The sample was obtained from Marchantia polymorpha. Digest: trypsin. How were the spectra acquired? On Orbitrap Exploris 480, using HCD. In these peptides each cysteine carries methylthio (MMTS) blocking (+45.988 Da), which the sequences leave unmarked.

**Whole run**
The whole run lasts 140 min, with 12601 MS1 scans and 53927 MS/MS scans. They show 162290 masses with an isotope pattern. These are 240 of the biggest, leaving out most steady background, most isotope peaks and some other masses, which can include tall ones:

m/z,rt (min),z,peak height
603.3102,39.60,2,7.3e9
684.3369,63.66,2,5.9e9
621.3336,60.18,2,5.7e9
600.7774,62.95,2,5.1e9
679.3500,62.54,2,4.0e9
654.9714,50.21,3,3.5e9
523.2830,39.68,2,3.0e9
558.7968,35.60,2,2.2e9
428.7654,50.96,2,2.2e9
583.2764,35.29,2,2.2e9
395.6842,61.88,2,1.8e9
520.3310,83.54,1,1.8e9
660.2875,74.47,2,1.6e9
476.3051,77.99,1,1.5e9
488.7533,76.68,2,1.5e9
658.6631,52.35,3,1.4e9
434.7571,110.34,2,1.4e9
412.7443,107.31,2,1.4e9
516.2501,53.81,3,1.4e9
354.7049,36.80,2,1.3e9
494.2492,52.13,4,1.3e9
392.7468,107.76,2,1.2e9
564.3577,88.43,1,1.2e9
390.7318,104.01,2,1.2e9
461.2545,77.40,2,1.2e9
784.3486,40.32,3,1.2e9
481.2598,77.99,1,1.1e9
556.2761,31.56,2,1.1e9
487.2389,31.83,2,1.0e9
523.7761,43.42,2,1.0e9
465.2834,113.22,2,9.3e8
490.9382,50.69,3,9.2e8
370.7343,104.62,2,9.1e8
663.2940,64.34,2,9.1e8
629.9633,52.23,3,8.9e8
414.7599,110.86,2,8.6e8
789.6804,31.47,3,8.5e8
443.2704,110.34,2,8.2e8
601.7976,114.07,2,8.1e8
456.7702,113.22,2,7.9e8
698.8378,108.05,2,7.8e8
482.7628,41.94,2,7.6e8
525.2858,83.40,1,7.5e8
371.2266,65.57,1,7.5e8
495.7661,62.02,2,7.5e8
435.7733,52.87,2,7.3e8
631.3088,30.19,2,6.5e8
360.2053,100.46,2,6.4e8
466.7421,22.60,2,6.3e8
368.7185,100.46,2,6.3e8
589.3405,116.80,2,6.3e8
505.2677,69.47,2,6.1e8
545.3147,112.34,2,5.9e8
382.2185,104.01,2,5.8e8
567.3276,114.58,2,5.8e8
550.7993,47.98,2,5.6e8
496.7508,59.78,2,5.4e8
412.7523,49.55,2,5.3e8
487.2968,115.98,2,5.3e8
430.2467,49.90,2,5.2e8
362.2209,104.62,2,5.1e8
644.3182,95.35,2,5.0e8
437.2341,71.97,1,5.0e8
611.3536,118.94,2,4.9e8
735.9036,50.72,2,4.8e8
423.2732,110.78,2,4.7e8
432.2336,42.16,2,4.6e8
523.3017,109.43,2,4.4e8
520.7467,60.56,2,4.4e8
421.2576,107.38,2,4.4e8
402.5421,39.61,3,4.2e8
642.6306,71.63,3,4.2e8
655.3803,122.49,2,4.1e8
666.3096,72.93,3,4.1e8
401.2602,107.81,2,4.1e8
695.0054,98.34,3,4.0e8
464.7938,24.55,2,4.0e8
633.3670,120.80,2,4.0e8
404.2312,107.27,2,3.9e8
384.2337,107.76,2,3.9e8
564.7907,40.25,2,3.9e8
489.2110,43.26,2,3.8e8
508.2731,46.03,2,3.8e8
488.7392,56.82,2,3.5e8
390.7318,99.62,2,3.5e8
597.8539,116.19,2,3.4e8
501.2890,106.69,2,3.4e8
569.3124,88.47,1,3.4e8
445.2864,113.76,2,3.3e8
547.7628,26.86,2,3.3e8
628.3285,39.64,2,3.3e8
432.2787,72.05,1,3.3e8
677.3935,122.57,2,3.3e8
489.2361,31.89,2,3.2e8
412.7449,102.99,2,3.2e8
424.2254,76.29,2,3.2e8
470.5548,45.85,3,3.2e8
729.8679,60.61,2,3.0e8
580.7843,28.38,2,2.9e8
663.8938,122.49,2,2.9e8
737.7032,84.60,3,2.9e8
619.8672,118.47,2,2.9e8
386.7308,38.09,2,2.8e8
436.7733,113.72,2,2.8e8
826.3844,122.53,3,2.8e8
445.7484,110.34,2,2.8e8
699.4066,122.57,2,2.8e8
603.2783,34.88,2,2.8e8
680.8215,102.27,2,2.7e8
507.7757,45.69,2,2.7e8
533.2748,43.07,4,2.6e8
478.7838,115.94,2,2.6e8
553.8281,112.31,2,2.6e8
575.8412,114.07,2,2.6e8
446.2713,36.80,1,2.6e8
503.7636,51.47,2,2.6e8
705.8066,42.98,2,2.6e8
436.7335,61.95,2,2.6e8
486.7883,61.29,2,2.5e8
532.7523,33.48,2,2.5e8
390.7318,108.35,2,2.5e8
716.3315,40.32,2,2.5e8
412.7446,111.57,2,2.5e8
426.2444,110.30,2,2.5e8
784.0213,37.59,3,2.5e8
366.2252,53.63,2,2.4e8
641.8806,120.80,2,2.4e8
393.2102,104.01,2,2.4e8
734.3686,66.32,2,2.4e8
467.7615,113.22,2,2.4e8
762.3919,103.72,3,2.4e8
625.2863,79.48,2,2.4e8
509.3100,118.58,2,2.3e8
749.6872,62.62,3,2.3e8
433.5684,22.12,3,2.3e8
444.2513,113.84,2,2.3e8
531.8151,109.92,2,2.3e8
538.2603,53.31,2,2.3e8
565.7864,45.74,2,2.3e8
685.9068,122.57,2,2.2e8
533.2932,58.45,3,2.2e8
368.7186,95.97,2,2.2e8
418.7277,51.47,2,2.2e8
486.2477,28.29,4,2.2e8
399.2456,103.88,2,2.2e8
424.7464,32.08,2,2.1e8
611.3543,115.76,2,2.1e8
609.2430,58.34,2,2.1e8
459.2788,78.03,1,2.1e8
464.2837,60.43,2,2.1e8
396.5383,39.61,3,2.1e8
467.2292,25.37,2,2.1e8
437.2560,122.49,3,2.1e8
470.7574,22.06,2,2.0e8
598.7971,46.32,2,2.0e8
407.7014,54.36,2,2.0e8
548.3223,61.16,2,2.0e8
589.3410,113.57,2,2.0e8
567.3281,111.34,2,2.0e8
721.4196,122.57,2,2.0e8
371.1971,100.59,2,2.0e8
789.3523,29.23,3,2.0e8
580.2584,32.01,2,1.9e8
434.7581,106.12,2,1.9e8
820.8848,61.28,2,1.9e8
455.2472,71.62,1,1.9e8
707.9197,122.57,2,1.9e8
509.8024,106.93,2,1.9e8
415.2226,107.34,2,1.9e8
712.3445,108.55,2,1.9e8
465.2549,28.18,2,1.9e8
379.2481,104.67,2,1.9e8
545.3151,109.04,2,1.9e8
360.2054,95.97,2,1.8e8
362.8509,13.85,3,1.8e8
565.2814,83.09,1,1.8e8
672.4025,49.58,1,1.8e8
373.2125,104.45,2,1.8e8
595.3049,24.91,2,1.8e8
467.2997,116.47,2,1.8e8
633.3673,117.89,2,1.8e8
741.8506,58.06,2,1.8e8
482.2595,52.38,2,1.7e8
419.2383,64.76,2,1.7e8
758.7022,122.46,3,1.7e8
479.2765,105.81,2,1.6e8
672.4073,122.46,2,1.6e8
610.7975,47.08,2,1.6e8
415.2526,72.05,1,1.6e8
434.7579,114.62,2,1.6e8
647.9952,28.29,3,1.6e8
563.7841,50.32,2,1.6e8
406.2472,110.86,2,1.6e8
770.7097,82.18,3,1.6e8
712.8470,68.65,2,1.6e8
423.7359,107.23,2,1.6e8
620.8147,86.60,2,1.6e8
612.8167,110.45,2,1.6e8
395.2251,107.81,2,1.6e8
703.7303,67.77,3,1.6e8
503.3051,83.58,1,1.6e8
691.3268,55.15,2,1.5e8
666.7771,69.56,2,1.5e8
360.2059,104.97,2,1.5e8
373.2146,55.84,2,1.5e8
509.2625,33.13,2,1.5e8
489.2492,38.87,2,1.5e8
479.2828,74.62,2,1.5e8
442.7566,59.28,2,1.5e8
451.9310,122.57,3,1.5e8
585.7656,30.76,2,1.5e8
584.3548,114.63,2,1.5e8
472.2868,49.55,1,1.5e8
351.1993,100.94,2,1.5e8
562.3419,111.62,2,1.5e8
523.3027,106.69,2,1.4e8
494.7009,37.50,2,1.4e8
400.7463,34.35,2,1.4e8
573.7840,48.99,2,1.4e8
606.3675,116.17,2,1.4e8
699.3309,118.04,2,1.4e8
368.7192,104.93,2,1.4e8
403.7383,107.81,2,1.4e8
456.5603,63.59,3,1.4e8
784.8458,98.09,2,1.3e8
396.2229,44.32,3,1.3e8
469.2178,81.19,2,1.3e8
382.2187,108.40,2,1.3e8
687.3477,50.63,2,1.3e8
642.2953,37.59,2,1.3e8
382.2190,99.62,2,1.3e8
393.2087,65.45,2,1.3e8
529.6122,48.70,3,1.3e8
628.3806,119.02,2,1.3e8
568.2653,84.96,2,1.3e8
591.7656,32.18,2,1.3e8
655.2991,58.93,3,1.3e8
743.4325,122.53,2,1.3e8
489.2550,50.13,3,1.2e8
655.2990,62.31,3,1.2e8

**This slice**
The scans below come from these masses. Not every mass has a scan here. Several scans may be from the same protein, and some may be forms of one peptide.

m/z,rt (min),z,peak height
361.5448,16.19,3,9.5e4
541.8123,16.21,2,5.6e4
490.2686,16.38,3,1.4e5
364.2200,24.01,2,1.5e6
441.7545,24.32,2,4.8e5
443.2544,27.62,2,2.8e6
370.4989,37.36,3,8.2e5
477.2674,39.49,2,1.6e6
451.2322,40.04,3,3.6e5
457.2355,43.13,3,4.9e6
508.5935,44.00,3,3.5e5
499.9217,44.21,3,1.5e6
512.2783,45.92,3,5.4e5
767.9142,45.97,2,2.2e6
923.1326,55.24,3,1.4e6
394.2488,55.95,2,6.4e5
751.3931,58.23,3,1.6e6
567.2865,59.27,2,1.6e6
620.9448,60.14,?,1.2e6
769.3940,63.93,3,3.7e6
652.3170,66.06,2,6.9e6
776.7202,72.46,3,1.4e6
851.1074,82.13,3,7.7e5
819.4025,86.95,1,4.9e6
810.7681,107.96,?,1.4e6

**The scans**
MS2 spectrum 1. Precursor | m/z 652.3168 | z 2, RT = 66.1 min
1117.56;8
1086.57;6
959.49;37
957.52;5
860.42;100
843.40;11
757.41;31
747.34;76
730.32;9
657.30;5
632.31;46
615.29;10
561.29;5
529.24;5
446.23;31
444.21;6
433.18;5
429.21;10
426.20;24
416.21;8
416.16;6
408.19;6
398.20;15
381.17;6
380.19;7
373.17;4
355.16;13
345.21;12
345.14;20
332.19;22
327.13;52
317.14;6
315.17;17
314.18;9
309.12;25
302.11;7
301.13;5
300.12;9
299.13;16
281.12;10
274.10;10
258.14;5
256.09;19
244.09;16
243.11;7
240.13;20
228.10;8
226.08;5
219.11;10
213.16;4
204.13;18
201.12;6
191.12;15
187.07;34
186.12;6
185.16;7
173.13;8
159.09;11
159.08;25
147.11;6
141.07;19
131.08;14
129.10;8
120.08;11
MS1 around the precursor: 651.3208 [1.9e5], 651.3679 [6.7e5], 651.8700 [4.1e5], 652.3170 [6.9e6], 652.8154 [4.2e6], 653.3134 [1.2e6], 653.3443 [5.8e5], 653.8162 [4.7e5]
Possible sequences:
1) ADGTVIDWNQGK (prob. 99%)
From: Nucleosome assembly protein (Mp_6g17990, A0AAF6BT83)
Peak identities: 860.42 -> y7; 747.34 -> y6; 327.13 -> b4-H2O; 632.31 -> y5; 959.49 -> y8; 187.07 -> b2; 446.23 -> y4; 159.08 -> a2; 426.20 -> b5-H2O; 332.19 -> y3; 345.14 -> b4; 240.13 -> internal GTV-H2O; 256.09 -> internal DGT-H2O; 204.13 -> y2; 315.17 -> y3-NH3; 244.09 -> b3; 843.40 -> y7-NH3; 159.09 -> Imm-W; 615.29 -> y5-NH3; 429.21 -> y4-NH3; 274.10 -> internal DGT; 730.32 -> y6-NH3; 314.18 -> y3-H2O; 129.10 -> y1-H2O; 1117.56 -> y10; 173.13 -> internal TV-CO; 416.21 -> a5; 302.11 -> internal DW; 243.11 -> internal NQ; 185.16 -> internal VI-CO; 147.11 -> y1; 317.14 -> a4; 186.12 -> y2-H2O; 201.12 -> internal TV; 416.16 -> internal DWN; 444.21 -> b5; 258.14 -> internal GTV; 529.24 -> internal IDWN; 226.08 -> b3-H2O; 301.13 -> internal WN; 373.17 -> internal DGTV; 213.16 -> internal VI

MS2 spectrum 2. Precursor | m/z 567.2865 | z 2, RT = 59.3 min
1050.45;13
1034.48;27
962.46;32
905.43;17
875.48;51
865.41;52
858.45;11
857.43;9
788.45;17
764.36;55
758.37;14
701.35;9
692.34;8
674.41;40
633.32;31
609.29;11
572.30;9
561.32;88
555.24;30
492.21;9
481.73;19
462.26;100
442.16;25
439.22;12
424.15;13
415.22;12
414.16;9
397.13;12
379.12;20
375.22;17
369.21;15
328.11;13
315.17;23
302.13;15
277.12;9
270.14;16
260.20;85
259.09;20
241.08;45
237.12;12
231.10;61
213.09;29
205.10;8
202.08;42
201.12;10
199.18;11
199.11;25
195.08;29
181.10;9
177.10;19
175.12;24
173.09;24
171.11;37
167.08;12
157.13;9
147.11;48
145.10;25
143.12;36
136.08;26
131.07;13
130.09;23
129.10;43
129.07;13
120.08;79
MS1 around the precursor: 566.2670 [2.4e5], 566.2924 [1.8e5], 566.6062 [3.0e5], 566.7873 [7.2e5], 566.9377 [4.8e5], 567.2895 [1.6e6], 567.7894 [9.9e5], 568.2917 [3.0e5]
Possible sequences:
1) EESNLVSDLK (prob. 99%)
From: CRAL-TRIO domain-containing protein (AXG93_725s1210, A0A176WGG7)
Peak identities: 462.26 -> y4; 561.32 -> y5; 260.20 -> y2; 231.10 -> a2; 875.48 -> y8; 147.11 -> y1; 241.08 -> b2-H2O; 129.10 -> y1-H2O; 202.08 -> internal SN; 674.41 -> y6; 555.24 -> b5-H2O; 442.16 -> b4-H2O; 315.17 -> internal SNL; 130.09 -> y1-NH3; 259.09 -> b2; 788.45 -> y7; 375.22 -> y3; 302.13 -> internal VSD; 328.11 -> b3-H2O; 415.22 -> internal LVSD; 858.45 -> y8-NH3

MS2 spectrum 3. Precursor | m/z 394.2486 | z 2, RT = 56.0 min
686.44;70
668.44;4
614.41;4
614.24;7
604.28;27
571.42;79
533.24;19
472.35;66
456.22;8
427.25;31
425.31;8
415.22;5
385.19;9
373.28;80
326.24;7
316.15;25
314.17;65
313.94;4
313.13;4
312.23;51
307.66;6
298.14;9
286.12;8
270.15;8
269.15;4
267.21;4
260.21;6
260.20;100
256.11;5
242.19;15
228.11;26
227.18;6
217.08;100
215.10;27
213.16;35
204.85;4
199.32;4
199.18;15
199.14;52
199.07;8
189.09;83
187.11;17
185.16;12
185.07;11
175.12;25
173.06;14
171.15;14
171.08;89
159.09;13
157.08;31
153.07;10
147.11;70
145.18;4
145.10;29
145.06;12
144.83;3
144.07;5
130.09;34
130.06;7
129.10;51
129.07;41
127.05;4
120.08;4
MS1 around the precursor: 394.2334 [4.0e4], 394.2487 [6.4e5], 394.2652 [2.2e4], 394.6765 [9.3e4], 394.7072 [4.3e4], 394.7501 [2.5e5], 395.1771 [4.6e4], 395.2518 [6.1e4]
Possible sequences:
1) TDVVLLK (prob. 99%)
From: CRAL-TRIO domain-containing protein (AXG93_725s1210, A0A176WGG7)
Peak identities: 260.20 -> y2; 217.08 -> b2; 189.09 -> a2; 373.28 -> y3; 571.42 -> y5; 147.11 -> y1; 686.44 -> y6; 472.35 -> y4; 314.17 -> internal DVV; 199.14 -> internal VV; 129.10 -> y1-H2O; 312.23 -> internal VVL; 213.16 -> internal VL; 130.09 -> y1-NH3; 427.25 -> internal DVVL; 215.10 -> internal DV; 316.15 -> b3; 187.11 -> internal DV-CO; 199.18 -> internal LL-CO; 242.19 -> y2-H2O; 171.15 -> internal VV-CO; 185.16 -> internal VL-CO; 298.14 -> b3-H2O; 199.07 -> b2-H2O; 425.31 -> internal VVLL; 326.24 -> internal VLL; 227.18 -> internal LL; 415.22 -> b4

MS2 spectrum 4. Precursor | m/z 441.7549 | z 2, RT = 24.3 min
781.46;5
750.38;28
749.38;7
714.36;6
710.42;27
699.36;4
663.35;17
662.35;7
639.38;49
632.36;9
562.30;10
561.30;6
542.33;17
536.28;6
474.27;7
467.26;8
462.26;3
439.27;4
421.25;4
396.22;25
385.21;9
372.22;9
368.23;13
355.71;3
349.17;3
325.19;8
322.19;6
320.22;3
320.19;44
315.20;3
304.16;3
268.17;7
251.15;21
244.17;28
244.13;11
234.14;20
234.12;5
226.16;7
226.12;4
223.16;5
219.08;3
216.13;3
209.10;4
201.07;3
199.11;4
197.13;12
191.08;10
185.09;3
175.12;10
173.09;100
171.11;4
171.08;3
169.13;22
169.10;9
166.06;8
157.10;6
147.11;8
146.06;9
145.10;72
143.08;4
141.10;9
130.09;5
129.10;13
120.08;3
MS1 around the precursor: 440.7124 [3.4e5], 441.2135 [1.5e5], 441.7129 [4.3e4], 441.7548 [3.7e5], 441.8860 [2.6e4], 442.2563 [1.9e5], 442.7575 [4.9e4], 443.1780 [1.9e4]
Possible sequences:
1) TAAPVAGAPK (prob. 99%)
From: CRAL-TRIO domain-containing protein (AXG93_725s1210, A0A176WGG7)
Peak identities: 173.09 -> b2; 145.10 -> a2; 639.38 -> y7; 320.19 -> y7++; 244.17 -> y2; 710.42 -> y8; 396.22 -> internal PVAGA; 169.13 -> internal PV-CO; 542.33 -> y6; 129.10 -> y1-H2O; 197.13 -> internal PV; 244.13 -> b3; 169.10 -> internal AP; 141.10 -> internal AP-CO; 372.22 -> y4; 325.19 -> internal PVAG; 147.11 -> y1; 268.17 -> internal APV; 226.16 -> y2-H2O; 781.46 -> y9; 130.09 -> y1-NH3; 143.08 -> internal AA; 171.11 -> internal VA; 226.12 -> b3-H2O; 315.20 -> y3; 216.13 -> a3; 355.71 -> y8++

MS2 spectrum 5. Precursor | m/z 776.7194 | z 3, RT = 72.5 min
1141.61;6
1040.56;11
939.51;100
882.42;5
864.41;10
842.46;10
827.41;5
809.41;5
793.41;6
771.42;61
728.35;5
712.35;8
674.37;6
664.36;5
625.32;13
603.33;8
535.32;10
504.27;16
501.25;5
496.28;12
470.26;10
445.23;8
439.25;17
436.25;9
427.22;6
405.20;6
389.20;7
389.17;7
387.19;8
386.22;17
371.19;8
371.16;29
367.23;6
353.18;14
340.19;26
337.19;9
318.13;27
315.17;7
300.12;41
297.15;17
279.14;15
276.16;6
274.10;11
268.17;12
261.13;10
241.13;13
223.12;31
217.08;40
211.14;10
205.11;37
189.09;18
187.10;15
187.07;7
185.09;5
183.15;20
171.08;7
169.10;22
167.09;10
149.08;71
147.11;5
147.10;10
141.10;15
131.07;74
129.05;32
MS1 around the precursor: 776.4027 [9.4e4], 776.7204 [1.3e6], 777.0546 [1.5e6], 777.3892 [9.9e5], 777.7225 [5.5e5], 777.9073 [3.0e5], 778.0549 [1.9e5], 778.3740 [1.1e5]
Possible sequences:
1) SETAPIEVGESSTTPAPAVVEEK (prob. 99%)
From: CRAL-TRIO domain-containing protein (AXG93_725s1210, A0A176WGG7)
Peak identities: 939.51 -> y9; 771.42 -> y7; 300.12 -> b3-H2O; 217.08 -> b2; 371.16 -> b4-H2O; 318.13 -> b3; 340.19 -> internal PIE; 169.10 -> internal AP; 183.15 -> internal PI-CO; 189.09 -> a2; 439.25 -> internal PIEV; 386.22 -> y7++; 504.27 -> y4; 141.10 -> internal AP-CO; 625.32 -> internal PIEVGE; 496.28 -> internal PIEVG; 268.17 -> internal PAV; 1040.56 -> y10; 274.10 -> internal GES; 535.32 -> internal PAPAVV; 211.14 -> internal PI; 842.46 -> y8; 470.26 -> y9++; 436.25 -> internal PAPAV; 337.19 -> internal PAPA; 371.19 -> internal TTPA; 387.19 -> y3-H2O; 603.33 -> y5; 389.17 -> b4; 187.07 -> internal GE; 405.20 -> y3; 276.16 -> y2; 1141.61 -> y11; 674.37 -> y6; 367.23 -> internal PAVV; 827.41 -> b8; 728.35 -> b7; 147.11 -> y1; 809.41 -> b8-H2O

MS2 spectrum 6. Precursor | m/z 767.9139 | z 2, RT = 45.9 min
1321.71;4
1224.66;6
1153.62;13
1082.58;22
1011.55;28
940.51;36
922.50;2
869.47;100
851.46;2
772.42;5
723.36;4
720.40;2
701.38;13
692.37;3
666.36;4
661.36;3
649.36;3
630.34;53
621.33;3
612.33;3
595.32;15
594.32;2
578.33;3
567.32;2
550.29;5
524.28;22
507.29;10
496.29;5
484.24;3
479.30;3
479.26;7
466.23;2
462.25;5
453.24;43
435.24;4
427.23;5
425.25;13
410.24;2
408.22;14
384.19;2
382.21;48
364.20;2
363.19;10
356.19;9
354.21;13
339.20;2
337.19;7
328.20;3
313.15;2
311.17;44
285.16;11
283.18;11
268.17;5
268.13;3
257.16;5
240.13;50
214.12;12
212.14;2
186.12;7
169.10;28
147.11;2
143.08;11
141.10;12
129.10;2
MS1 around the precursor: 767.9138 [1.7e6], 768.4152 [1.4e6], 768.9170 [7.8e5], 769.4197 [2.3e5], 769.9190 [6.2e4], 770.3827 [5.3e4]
Possible sequences:
1) AAAPAAAAAPAAPAVSEK (prob. 99%)
From: CRAL-TRIO domain-containing protein (AXG93_725s1210, A0A176WGG7)
Peak identities: 869.47 -> y9; 630.34 -> y6; 240.13 -> internal AAP; 382.21 -> b5; 311.17 -> b4; 453.24 -> b6; 940.51 -> y10; 1011.55 -> y11; 169.10 -> internal AP; 1082.58 -> y12; 524.28 -> b7; 595.32 -> b8; 408.22 -> internal PAAPA; 354.21 -> a5; 1153.62 -> y13; 701.38 -> y7; 425.25 -> a6; 141.10 -> internal AP-CO; 214.12 -> b3; 283.18 -> a4; 285.16 -> internal AAAA; 143.08 -> b2; 363.19 -> y3; 507.29 -> internal PAAPAV; 186.12 -> a3; 337.19 -> internal PAAP; 1224.66 -> y14; 462.25 -> y4; 772.42 -> y8; 268.17 -> internal PAV; 496.29 -> a7; 1321.71 -> y15; 435.24 -> y9++; 666.36 -> b9; 661.36 -> y15++; 484.24 -> internal PAVSE; 612.33 -> y6-H2O; 147.11 -> y1; 339.20 -> internal APAV; 851.46 -> y9-H2O; 567.32 -> a8; 922.50 -> y10-H2O; 129.10 -> y1-H2O; 364.20 -> b5-H2O

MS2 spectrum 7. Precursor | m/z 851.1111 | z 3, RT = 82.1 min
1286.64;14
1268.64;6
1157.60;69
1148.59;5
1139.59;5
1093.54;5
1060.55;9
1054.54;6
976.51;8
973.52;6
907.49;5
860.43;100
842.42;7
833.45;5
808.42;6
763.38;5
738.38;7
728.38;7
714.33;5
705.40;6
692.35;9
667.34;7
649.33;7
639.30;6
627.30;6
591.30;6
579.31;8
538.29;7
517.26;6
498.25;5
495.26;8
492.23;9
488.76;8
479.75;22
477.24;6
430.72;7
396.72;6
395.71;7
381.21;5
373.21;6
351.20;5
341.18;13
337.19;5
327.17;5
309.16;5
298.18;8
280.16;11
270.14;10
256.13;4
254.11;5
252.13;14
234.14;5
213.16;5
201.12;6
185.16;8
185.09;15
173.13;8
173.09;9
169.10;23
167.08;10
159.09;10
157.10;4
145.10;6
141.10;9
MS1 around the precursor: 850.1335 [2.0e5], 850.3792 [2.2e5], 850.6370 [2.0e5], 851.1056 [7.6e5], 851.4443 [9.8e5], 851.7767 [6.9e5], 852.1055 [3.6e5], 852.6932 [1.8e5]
Possible sequences:
1) ATPAPASAPISTTVEPSIPATVEESK (prob. 99%)
From: CRAL-TRIO domain-containing protein (AXG93_725s1210, A0A176WGG7)
Peak identities: 860.43 -> y8; 1157.60 -> y11; 169.10 -> internal PA; 185.09 -> internal PS; 1286.64 -> y12; 252.13 -> b3-H2O; 341.18 -> b4; 280.16 -> internal PIS-H2O; 167.08 -> internal PS-H2O; 270.14 -> b3; 692.35 -> y6; 173.09 -> b2; 492.23 -> y4; 141.10 -> internal PA-CO; 1060.55 -> y10; 173.13 -> internal IS-CO; 579.31 -> y11++; 495.26 -> internal PAPASA; 298.18 -> internal PIS; 649.33 -> b8-H2O; 430.72 -> y8++; 667.34 -> b8; 842.42 -> y8-H2O; 201.12 -> internal IS; 627.30 -> internal PATVEE; 973.52 -> y9; 1268.64 -> y12-H2O; 591.30 -> y5; 145.10 -> a2; 337.19 -> internal PAPA; 327.17 -> internal APAS; 234.14 -> y2; 1148.59 -> b13-H2O; 498.25 -> internal PATVE; 1139.59 -> y11-H2O; 763.38 -> y7; 157.10 -> internal PS-CO; 256.13 -> internal PAS

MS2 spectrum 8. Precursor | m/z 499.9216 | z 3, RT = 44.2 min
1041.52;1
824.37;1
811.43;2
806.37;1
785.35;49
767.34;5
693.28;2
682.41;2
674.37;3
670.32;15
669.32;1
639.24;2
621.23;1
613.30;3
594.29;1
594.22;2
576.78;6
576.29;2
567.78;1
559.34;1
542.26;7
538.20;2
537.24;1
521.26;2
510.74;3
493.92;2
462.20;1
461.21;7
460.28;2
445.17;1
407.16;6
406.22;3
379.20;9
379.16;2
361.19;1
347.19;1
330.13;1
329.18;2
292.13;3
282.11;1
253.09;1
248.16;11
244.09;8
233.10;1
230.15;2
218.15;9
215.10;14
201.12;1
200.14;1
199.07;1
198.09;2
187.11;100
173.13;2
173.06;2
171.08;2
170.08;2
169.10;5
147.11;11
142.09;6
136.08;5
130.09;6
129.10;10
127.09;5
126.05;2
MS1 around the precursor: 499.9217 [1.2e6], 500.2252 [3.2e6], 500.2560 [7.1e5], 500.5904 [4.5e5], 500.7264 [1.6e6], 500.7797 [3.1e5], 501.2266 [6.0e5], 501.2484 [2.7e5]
Possible sequences:
1) QSLQTEHDVLEAK (prob. 99%)
From: Nucleosome assembly protein (Mp_6g17990, A0AAF6BT83)
Peak identities: 147.11 -> y1; 129.10 -> y1-H2O; 218.15 -> y2; 461.21 -> b8-H2O++; 576.78 -> y10-NH3++; 130.09 -> y1-NH3; 510.74 -> b9-H2O++; 406.22 -> y7++; 674.37 -> y6; 811.43 -> y7; 329.18 -> b3; 493.92 -> parent-H2O+++; 521.26 -> y9++; 576.29 -> b10++; 198.09 -> b2-H2O; 460.28 -> y4; 669.32 -> b6-H2O; 559.34 -> y5; 199.07 -> b2-NH3; 567.78 -> b10-NH3++; 200.14 -> y2-H2O; 201.12 -> y2-NH3; 1041.52 -> y9; 347.19 -> y3

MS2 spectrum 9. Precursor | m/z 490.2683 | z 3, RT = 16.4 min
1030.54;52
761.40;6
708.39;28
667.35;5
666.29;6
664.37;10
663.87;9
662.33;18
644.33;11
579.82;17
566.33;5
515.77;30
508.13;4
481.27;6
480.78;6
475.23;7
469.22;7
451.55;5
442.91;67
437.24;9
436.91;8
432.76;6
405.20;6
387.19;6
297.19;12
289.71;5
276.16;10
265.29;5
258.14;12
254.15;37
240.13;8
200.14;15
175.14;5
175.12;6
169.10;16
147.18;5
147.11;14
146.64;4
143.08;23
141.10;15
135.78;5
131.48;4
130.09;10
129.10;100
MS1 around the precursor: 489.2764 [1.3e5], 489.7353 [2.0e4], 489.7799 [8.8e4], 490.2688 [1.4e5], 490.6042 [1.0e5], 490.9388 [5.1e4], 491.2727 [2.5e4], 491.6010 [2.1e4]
Possible sequences:
1) AAPAKPTAVEKEEK (prob. 90%)
From: CRAL-TRIO domain-containing protein (AXG93_725s1210, A0A176WGG7)
Peak identities: 129.10 -> y1-H2O; 442.91 -> y12+++; 1030.54 -> y9; 515.77 -> y9++; 143.08 -> b2; 662.33 -> y5; 579.82 -> y10++; 169.10 -> internal AP; 141.10 -> internal AP-CO; 200.14 -> internal AK; 147.11 -> y1; 297.19 -> internal PAK; 258.14 -> y2-H2O; 644.33 -> y5-H2O; 664.37 -> y12++ iso1; 276.16 -> y2; 130.09 -> y1-NH3; 663.87 -> y12++; 240.13 -> b3; 405.20 -> y3; 761.40 -> y6; 387.19 -> y3-H2O; 566.33 -> internal PAKPTA

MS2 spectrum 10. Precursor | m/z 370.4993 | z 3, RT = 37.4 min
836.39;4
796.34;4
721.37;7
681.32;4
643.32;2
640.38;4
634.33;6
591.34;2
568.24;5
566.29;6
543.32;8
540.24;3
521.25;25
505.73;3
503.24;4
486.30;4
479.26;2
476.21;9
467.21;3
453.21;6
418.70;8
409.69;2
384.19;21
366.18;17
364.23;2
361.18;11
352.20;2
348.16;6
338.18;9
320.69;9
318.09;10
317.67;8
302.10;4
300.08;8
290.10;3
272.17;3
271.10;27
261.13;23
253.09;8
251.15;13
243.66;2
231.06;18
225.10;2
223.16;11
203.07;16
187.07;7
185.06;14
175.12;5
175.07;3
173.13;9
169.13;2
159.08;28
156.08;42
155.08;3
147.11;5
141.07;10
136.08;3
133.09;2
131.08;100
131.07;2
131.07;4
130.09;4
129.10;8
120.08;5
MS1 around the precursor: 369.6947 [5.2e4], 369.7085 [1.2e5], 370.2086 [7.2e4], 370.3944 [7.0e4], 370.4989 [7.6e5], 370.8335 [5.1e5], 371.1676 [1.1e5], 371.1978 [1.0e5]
Possible sequences:
1) SADDSLHIDH (prob. 99%)
From: Mannosyltransferase (AXG93_1617s1260, A0A176W7Z1)
Peak identities: 131.08 -> a2; 156.08 -> y1; 159.08 -> b2; 271.10 -> y2; 521.25 -> y4; 261.13 -> y4++; 384.19 -> y3; 231.06 -> internal DD; 366.18 -> y3-H2O; 203.07 -> internal DS; 185.06 -> internal DS-H2O; 251.15 -> internal LH; 223.16 -> internal LH-CO; 361.18 -> y6++; 318.09 -> internal DDS; 141.07 -> b2-H2O; 338.18 -> internal SLH; 476.21 -> y8++; 418.70 -> y7++; 300.08 -> internal DDS-H2O; 253.09 -> y2-H2O; 317.67 -> y5++; 187.07 -> internal AD; 721.37 -> y6; 634.33 -> y5; 453.21 -> internal DSLH; 836.39 -> y7; 503.24 -> y4-H2O; 302.10 -> internal ADD; 467.21 -> y8-H2O++; 175.07 -> internal DS-CO; 479.26 -> internal LHID; 409.69 -> y7-H2O++; 364.23 -> internal LHI

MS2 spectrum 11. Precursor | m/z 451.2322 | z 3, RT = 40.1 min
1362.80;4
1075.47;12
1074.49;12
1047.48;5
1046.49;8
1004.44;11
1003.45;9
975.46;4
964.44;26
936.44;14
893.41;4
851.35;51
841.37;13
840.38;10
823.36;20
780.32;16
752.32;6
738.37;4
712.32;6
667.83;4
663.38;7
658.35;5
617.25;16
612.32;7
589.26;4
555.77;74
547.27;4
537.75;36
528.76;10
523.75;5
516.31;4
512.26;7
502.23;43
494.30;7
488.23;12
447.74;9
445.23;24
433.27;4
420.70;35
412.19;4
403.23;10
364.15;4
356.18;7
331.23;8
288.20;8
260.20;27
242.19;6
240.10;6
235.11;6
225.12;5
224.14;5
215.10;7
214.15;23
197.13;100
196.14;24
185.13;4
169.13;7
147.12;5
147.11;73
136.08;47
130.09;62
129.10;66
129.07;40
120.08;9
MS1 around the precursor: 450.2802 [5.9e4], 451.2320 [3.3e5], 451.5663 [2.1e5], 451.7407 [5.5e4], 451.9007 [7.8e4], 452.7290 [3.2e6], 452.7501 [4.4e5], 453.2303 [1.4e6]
Possible sequences:
1) QISERDEYALK (prob. 99%)
From: Nucleosome assembly protein (Mp_6g17990, A0AAF6BT83)
Peak identities: 555.77 -> y9++; 147.11 -> y1; 129.10 -> y1-H2O; 130.09 -> y1-NH3; 136.08 -> Imm-Y; 502.23 -> b8-H2O++; 537.75 -> b9-H2O++; 420.70 -> b7-H2O++; 260.20 -> y2; 445.23 -> parent-H2O+++; 214.15 -> a2; 841.37 -> b7-NH3; 1074.49 -> b9-H2O; 1075.47 -> b9-NH3; 1004.44 -> b8-NH3; 840.38 -> b7-H2O; 447.74 -> y7++; 1003.45 -> b8-H2O; 331.23 -> y3; 494.30 -> y4; 356.18 -> b6-H2O++; 512.26 -> y8++; 612.32 -> y10++; 712.32 -> b6-NH3; 235.11 -> internal YA; 242.19 -> y2-H2O; 224.14 -> b2-H2O; 225.12 -> b2-NH3; 738.37 -> y6; 185.13 -> internal AL; 364.15 -> internal EYA

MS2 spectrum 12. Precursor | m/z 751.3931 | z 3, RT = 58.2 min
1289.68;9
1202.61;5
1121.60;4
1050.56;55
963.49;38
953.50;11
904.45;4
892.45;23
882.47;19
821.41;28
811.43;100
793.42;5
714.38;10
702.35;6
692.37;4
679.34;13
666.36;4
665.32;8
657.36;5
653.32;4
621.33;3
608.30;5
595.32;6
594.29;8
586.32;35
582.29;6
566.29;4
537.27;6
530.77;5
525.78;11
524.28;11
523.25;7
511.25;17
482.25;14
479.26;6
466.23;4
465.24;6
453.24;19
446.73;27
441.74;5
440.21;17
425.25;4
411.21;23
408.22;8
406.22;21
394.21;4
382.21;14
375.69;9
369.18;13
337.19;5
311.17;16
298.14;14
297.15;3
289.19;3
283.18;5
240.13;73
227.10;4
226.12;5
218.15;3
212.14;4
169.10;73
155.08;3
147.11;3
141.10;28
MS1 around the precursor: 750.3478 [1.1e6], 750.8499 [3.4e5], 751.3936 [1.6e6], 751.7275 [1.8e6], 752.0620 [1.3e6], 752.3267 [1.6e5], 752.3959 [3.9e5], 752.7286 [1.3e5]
Possible sequences:
1) APEAAAPAAAAAPAAPAAPGAPAEAAK (prob. 98%)
From: Nucleosome assembly protein (Mp_6g17990, A0AAF6BT83)
Peak identities: 811.43 -> y9; 240.13 -> internal AAP; 169.10 -> b2; 1050.56 -> y12; 963.49 -> b12; 586.32 -> y6; 141.10 -> a2; 821.41 -> b10; 892.45 -> b11; 406.22 -> y9++; 453.24 -> internal PAAAAA; 882.47 -> y10; 440.21 -> b5; 511.25 -> b6; 311.17 -> internal AAAP; 382.21 -> internal PAAAA; 298.14 -> b3; 369.18 -> b4; 679.34 -> b8; 953.50 -> y11; 525.78 -> y12++; 714.38 -> y8; 1289.68 -> y15; 408.22 -> internal PAAPA; 523.25 -> internal PGAPAE; 465.24 -> internal PAAPGA; 537.27 -> internal PEAAAP; 479.26 -> internal PAAPAA; 608.30 -> b7; 441.74 -> y10++; 657.36 -> y7; 226.12 -> internal APG; 793.42 -> y9-H2O; 337.19 -> internal PAAP; 1202.61 -> b15; 1121.60 -> y13; 394.21 -> internal PAAPG; 227.10 -> internal PE; 297.15 -> internal AAPG; 155.08 -> internal PG; 218.15 -> y2; 289.19 -> y3; 147.11 -> y1

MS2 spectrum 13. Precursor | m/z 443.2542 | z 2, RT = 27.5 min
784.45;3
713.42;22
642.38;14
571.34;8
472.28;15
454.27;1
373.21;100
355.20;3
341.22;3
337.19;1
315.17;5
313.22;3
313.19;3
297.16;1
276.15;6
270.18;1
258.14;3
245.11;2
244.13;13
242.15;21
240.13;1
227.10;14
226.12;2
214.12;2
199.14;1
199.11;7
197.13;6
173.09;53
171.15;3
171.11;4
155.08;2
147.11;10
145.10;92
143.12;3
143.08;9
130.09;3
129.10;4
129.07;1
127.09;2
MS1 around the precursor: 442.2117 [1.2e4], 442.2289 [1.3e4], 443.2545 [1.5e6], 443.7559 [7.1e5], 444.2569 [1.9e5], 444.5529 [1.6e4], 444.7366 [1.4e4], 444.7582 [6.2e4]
Possible sequences:
1) TAAAVVPEK (prob. 99%)
From: CRAL-TRIO domain-containing protein (AXG93_725s1210, A0A176WGG7)
Peak identities: 373.21 -> y3; 145.10 -> a2; 173.09 -> b2; 713.42 -> y7; 242.15 -> internal AAV; 472.28 -> y4; 642.38 -> y6; 227.10 -> internal PE; 244.13 -> b3; 147.11 -> y1; 143.08 -> internal AA; 571.34 -> y5; 199.11 -> internal PE-CO; 276.15 -> y2; 197.13 -> internal VP; 315.17 -> b4; 171.11 -> internal AV; 129.10 -> y1-H2O; 143.12 -> internal AV-CO; 355.20 -> y3-H2O; 784.45 -> y8; 341.22 -> internal AAVV; 130.09 -> y1-NH3; 313.19 -> internal AAAV; 258.14 -> y2-H2O; 171.15 -> internal VV-CO; 226.12 -> b3-H2O; 214.12 -> internal AAA; 155.08 -> b2-H2O; 297.16 -> b4-H2O; 270.18 -> internal AVV; 199.14 -> internal VV; 454.27 -> y4-H2O

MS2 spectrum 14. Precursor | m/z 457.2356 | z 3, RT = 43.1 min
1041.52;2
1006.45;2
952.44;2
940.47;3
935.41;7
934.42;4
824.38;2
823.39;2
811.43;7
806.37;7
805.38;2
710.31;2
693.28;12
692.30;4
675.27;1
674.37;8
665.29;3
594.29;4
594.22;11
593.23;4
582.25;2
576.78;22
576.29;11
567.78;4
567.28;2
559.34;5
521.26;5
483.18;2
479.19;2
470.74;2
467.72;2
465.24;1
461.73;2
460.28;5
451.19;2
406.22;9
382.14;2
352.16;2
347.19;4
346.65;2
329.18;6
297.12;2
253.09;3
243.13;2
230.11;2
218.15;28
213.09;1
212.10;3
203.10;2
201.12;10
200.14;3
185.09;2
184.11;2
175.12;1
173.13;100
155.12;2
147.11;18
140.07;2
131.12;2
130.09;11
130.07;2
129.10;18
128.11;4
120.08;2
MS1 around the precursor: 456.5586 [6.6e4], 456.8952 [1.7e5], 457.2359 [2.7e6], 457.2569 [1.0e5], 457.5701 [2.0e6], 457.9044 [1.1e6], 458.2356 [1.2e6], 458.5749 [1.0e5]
Against scan 8, the neutral mass is about 128.06 Da lighter. The peaks in common include scan 8's y3, y4, y5, y6, y7, y7++, y9 and y9++. Moved by the same mass: scan 8's b3 to 201.12 (b2 here).
Possible sequences:
1) SLQTEHDVLEAK (prob. 99%)
From: Nucleosome assembly protein (Mp_6g17990, A0AAF6BT83)
Peak identities: 173.13 -> a2; 218.15 -> y2; 576.78 -> b10++; 129.10 -> y1-H2O; 147.11 -> y1; 130.09 -> y1-NH3; 576.29 -> y10-H2O++; 201.12 -> b2; 406.22 -> y7++; 674.37 -> y6; 811.43 -> y7; 329.18 -> b3; 521.26 -> y9++; 460.28 -> y4; 559.34 -> y5; 567.78 -> b10-H2O++; 347.19 -> y3; 200.14 -> y2-H2O; 940.47 -> y8; 212.10 -> internal QT-H2O; 253.09 -> internal HD; 1041.52 -> y9; 483.18 -> internal TEHD; 461.73 -> y8-H2O++; 243.13 -> internal LE; 352.16 -> internal HDV; 230.11 -> internal QT; 470.74 -> y8++; 382.14 -> internal EHD; 465.24 -> internal HDVL

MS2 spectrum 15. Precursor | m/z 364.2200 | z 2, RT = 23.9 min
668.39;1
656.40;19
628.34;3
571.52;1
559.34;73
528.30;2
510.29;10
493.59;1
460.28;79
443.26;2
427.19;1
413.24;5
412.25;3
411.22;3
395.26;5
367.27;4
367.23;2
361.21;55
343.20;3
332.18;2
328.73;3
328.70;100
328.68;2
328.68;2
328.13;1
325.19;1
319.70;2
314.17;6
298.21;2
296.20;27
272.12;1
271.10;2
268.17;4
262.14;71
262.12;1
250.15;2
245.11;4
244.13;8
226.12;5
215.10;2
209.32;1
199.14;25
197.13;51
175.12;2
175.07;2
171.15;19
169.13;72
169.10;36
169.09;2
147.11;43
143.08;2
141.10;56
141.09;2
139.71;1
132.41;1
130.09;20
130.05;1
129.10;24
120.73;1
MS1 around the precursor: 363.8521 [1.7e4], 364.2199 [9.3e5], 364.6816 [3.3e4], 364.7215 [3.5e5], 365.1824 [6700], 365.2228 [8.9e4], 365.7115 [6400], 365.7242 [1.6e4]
Possible sequences:
1) APVVVDK (prob. 99%)
From: CRAL-TRIO domain-containing protein (AXG93_725s1210, A0A176WGG7)
Peak identities: 328.70 -> y6++; 460.28 -> y4; 559.34 -> y5; 169.13 -> internal PV-CO; 262.14 -> y2; 141.10 -> a2; 361.21 -> y3; 197.13 -> internal PV; 147.11 -> y1; 169.10 -> b2; 296.20 -> internal PVV; 199.14 -> internal VV; 129.10 -> y1-H2O; 130.09 -> y1-NH3; 656.40 -> y6; 171.15 -> internal VV-CO; 510.29 -> internal PVVVD; 244.13 -> y2-H2O; 314.17 -> internal VVD; 395.26 -> internal PVVV; 413.24 -> internal VVVD; 268.17 -> b3; 245.11 -> y2-NH3; 343.20 -> y3-H2O; 298.21 -> internal VVV; 250.15 -> b3-H2O; 367.23 -> b4; 215.10 -> internal VD; 319.70 -> y6-H2O++

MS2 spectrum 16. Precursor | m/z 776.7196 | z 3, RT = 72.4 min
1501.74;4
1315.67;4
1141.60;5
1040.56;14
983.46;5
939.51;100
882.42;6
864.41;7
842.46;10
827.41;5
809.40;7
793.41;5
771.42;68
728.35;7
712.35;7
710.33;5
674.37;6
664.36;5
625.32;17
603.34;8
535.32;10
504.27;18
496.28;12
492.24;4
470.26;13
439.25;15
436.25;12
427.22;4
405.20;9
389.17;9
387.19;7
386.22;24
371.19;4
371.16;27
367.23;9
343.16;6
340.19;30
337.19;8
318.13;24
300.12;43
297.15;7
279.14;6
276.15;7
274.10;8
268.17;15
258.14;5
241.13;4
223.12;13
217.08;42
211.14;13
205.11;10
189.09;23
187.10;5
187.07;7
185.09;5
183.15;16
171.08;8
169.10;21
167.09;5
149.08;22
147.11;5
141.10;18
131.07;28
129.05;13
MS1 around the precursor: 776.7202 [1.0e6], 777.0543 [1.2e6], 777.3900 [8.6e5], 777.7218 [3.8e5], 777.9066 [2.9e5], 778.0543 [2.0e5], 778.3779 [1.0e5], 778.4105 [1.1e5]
Same precursor as scan 5 and at about the same time. Shared peaks include that scan's y6, y7, y7++, y8, y9, y9++, y10 and y11.
Possible sequences:
1) SETAPIEVGESSTTPAPAVVEEK (prob. 99%)
From: CRAL-TRIO domain-containing protein (AXG93_725s1210, A0A176WGG7)
Peak identities: 939.51 -> y9; 771.42 -> y7; 300.12 -> b3-H2O; 217.08 -> b2; 340.19 -> internal PIE; 371.16 -> b4-H2O; 318.13 -> b3; 386.22 -> y7++; 189.09 -> a2; 169.10 -> internal AP; 504.27 -> y4; 141.10 -> internal AP-CO; 625.32 -> internal PIEVGE; 183.15 -> internal PI-CO; 439.25 -> internal PIEV; 268.17 -> internal PAV; 1040.56 -> y10; 211.14 -> internal PI; 470.26 -> y9++; 436.25 -> internal PAPAV; 496.28 -> internal PIEVG; 535.32 -> internal PAPAVV; 842.46 -> y8; 389.17 -> b4; 405.20 -> y3; 367.23 -> internal PAVV; 274.10 -> internal GES; 337.19 -> internal PAPA; 603.34 -> y5; 276.15 -> y2; 187.07 -> internal GE; 728.35 -> b7; 387.19 -> y3-H2O; 809.40 -> b8-H2O; 674.37 -> y6; 258.14 -> y2-H2O; 147.11 -> y1; 1141.60 -> y11; 827.41 -> b8; 710.33 -> b7-H2O; 371.19 -> internal TTPA; 1501.74 -> y15; 1315.67 -> y13

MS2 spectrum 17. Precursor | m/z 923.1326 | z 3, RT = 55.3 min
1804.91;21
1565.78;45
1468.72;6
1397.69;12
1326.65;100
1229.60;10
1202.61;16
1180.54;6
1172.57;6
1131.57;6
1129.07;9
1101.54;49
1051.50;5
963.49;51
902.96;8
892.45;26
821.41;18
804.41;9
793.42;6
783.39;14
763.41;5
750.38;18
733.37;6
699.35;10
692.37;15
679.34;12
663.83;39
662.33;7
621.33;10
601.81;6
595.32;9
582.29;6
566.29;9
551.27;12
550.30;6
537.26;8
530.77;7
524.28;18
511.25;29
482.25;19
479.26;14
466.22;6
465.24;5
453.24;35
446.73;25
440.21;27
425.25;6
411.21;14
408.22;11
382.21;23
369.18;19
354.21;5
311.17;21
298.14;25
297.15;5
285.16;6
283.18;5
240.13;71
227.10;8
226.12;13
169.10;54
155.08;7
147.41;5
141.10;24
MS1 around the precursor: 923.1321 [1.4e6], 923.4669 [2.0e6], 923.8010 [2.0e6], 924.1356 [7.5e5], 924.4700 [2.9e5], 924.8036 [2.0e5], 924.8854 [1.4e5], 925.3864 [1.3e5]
Possible sequences:
1) PAEAAAPAAAAAPAAPAAPGAPAEAAKEEEK (prob. 40%)
2) APEAAAPAAAAAPAAPAAPGAPAEAAKEEEK (prob. 35%)
Peak identities (top candidate): 1326.65 -> y13; 240.13 -> internal AAP; 169.10 -> b2; 963.49 -> b12; 1101.54 -> y10; 1565.78 -> y16; 663.83 -> y13++; 453.24 -> internal PAAAAA; 511.25 -> b6; 440.21 -> b5; 892.45 -> b11; 298.14 -> b3; 141.10 -> a2; 382.21 -> internal PAAAA; 311.17 -> internal AAAP; 1804.91 -> y19; 369.18 -> b4; 750.38 -> b9; 821.41 -> b10; 1202.61 -> b15; 479.26 -> internal PAAPAA; 783.39 -> y16++; 226.12 -> internal APG; 1397.69 -> y14; 679.34 -> b8; 551.27 -> y10++; 408.22 -> internal PAAPA; 1229.60 -> y12; 699.35 -> y14++; 804.41 -> y7; 1129.07 -> y25++; 902.96 -> y19++; 155.08 -> internal PG; 662.33 -> y5; 1468.72 -> y15; 285.16 -> internal AAAA; 733.37 -> y6; 793.42 -> a10; 1131.57 -> b14; 1172.57 -> y11; 465.24 -> internal PAAPGA; 297.15 -> internal AAPG

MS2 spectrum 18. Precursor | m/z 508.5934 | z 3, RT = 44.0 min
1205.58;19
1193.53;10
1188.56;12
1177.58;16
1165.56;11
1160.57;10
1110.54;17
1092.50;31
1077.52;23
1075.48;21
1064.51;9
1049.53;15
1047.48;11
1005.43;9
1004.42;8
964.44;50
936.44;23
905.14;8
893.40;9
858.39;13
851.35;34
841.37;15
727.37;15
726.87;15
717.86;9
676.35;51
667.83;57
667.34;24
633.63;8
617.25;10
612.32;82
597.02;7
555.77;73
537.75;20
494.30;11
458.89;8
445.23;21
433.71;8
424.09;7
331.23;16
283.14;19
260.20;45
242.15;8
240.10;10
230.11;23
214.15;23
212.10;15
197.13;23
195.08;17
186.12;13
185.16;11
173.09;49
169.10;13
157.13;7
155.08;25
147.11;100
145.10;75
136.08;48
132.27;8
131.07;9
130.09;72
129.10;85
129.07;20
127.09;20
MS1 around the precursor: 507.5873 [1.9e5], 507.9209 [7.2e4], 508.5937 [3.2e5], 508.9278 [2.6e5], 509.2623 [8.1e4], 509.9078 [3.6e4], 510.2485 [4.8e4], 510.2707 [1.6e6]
Compared with scan 11, the neutral mass is about 172.08 Da heavier. Recurring here: scan 11's y1, y2, y3, y4, y9++ and y10++.
Possible sequences:
1) ATQISERDEYALK (prob. 99%)
From: Nucleosome assembly protein (Mp_6g17990, A0AAF6BT83)
Peak identities: 147.11 -> y1; 129.10 -> y1-H2O; 612.32 -> y10++; 145.10 -> a2; 555.77 -> y9++; 130.09 -> y1-NH3; 667.83 -> y11-NH3++; 676.35 -> y11++; 173.09 -> b2; 136.08 -> Imm-Y; 260.20 -> y2; 155.08 -> b2-H2O; 667.34 -> y11-H2O++; 230.11 -> internal TQ; 214.15 -> internal QI-CO; 283.14 -> b3-H2O; 1110.54 -> y9; 331.23 -> y3; 727.37 -> y12++ iso1; 726.87 -> y12++; 212.10 -> internal TQ-H2O; 494.30 -> y4; 1193.53 -> b10; 717.86 -> y12-H2O++; 242.15 -> internal QI

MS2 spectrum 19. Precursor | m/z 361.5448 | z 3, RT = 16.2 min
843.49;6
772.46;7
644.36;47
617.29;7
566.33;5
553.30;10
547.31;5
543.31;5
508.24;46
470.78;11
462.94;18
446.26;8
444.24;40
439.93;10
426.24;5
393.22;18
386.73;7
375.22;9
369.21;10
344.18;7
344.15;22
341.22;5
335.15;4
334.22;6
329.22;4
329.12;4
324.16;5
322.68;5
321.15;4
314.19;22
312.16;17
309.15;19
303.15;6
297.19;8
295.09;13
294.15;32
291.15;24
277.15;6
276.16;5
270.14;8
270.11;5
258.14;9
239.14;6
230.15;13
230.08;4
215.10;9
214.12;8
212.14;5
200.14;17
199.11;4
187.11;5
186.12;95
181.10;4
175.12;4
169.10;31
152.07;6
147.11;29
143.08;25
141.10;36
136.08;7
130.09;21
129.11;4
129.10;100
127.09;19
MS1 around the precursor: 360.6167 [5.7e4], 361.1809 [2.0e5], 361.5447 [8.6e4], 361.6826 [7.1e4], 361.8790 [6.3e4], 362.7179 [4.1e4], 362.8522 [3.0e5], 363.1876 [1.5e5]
Against scan 9, this peptide measures about 386.17 Da lighter. Recurring here: scan 9's b2, y1 and y2. Moved by the same mass, divided by the ion's charge: that scan's y6 to 375.22 (y3 here), y9 to 644.36 (y6 here), y9++ to 322.68 (y6++ here), y10++ to 386.73 (y7++ here), y12++ to 470.78 (y9++ here).
Possible sequences:
1) AAPAKPTAVEK (prob. 99%)
From: CRAL-TRIO domain-containing protein (AXG93_725s1210, A0A176WGG7)
Peak identities: 129.10 -> y1-H2O; 644.36 -> y6; 147.11 -> y1; 143.08 -> b2; 314.19 -> y9+++; 130.09 -> y1-NH3; 470.78 -> y9++; 369.21 -> internal PTAV; 258.14 -> y2-H2O; 375.22 -> y3; 270.14 -> internal PTA; 297.19 -> internal PAK; 446.26 -> y4; 772.46 -> y7; 386.73 -> y7++; 843.49 -> y8; 322.68 -> y6++; 276.16 -> y2; 547.31 -> y5; 212.14 -> a3; 566.33 -> internal PAKPTA

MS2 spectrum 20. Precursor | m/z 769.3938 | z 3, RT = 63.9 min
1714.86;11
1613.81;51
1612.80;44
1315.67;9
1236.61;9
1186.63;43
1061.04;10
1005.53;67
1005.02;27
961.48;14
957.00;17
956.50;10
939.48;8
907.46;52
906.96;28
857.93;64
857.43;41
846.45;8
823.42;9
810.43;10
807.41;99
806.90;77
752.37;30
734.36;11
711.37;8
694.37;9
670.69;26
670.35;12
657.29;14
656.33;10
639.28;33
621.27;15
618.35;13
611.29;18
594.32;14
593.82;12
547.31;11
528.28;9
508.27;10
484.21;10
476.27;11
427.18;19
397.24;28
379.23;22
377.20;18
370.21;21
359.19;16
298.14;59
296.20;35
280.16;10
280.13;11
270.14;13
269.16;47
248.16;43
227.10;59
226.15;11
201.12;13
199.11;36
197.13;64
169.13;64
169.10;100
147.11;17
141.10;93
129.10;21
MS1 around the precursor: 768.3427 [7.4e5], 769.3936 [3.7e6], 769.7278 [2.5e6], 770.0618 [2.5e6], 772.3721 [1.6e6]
Possible sequences:
1) APEPVVTPAEEPKDEVAAVETK (prob. 99%)
From: CRAL-TRIO domain-containing protein (AXG93_725s1210, A0A176WGG7)
Peak identities: 169.10 -> b2; 807.41 -> y15++ iso1; 141.10 -> a2; 806.90 -> y15++; 197.13 -> internal PV; 857.93 -> y16++ iso1; 169.13 -> internal PV-CO; 227.10 -> internal PE; 298.14 -> b3; 907.46 -> y17++ iso1; 1613.81 -> y15 iso1; 1612.80 -> y15; 248.16 -> y2; 1186.63 -> y11; 857.43 -> y16++; 199.11 -> internal TP; 296.20 -> internal PVV; 906.96 -> y17++; 397.24 -> internal PVVT; 1005.02 -> y19++; 670.69 -> y19+++ iso1; 129.10 -> y1-H2O; 427.18 -> internal PAEE; 377.20 -> y3; 957.00 -> y18++ iso1; 147.11 -> y1; 359.19 -> y3-H2O; 594.32 -> y11++ iso1; 961.48 -> y9; 270.14 -> a3; 201.12 -> internal VT; 618.35 -> y6; 670.35 -> y19+++; 593.82 -> y11++; 280.13 -> b3-H2O; 547.31 -> y5; 226.15 -> internal PK; 476.27 -> y4; 956.50 -> y18++; 1061.04 -> y20-NH3++; 694.37 -> b7; 1315.67 -> y12; 846.45 -> y8

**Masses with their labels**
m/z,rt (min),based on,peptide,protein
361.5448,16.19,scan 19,AAPAKPTAVEK,CRAL-TRIO domain-containing protein (A0A176WGG7)
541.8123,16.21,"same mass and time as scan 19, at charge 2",AAPAKPTAVEK,CRAL-TRIO domain-containing protein (A0A176WGG7)
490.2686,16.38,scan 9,AAPAKPTAVEKEEK,CRAL-TRIO domain-containing protein (A0A176WGG7)
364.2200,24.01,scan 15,APVVVDK,CRAL-TRIO domain-containing protein (A0A176WGG7)
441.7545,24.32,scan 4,TAAPVAGAPK,CRAL-TRIO domain-containing protein (A0A176WGG7)
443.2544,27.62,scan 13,TAAAVVPEK,CRAL-TRIO domain-containing protein (A0A176WGG7)
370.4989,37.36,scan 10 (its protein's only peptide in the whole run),SADDSLHIDH,Mannosyltransferase (A0A176W7Z1) (rests on one peptide)
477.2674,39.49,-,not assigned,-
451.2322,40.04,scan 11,QISERDEYALK,Nucleosome assembly protein (A0AAF6BT83)
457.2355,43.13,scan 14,SLQTEHDVLEAK,Nucleosome assembly protein (A0AAF6BT83)
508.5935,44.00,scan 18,ATQISERDEYALK,Nucleosome assembly protein (A0AAF6BT83)
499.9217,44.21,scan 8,QSLQTEHDVLEAK,Nucleosome assembly protein (A0AAF6BT83)
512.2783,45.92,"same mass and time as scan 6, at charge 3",AAAPAAAAAPAAPAVSEK,CRAL-TRIO domain-containing protein (A0A176WGG7)
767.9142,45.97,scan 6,AAAPAAAAAPAAPAVSEK,CRAL-TRIO domain-containing protein (A0A176WGG7)
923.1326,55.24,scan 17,PAEAAAPAAAAAPAAPAAPGAPAEAAKEEEK (only a guess),-
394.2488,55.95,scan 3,TDVVLLK,CRAL-TRIO domain-containing protein (A0A176WGG7)
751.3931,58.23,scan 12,APEAAAPAAAAAPAAPAAPGAPAEAAK,Nucleosome assembly protein (A0AAF6BT83)
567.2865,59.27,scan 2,EESNLVSDLK,CRAL-TRIO domain-containing protein (A0A176WGG7)
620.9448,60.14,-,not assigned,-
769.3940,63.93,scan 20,APEPVVTPAEEPKDEVAAVETK,CRAL-TRIO domain-containing protein (A0A176WGG7)
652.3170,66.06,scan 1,ADGTVIDWNQGK,Nucleosome assembly protein (A0AAF6BT83)
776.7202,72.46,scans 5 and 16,SETAPIEVGESSTTPAPAVVEEK,CRAL-TRIO domain-containing protein (A0A176WGG7)
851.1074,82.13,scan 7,ATPAPASAPISTTVEPSIPATVEESK,CRAL-TRIO domain-containing protein (A0A176WGG7)
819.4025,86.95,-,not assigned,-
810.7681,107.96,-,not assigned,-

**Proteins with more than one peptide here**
- Scans 1, 8, 11, 12, 14 and 18: 6 peptides of Nucleosome assembly protein (Mp_6g17990, A0AAF6BT83). These scans cover residues 70-82, 119-145, 166-178 and 228-239 of its 400 residues.
- Scans 2, 3, 4, 5, 6, 7, 9, 13, 15, 16, 19 and 20: 11 peptides of CRAL-TRIO domain-containing protein (AXG93_725s1210, A0A176WGG7). These scans cover residues 25-64, 107-116, 157-201, 238-244, 254-271, 289-297, 302-311 and 406-412 of its 742 residues.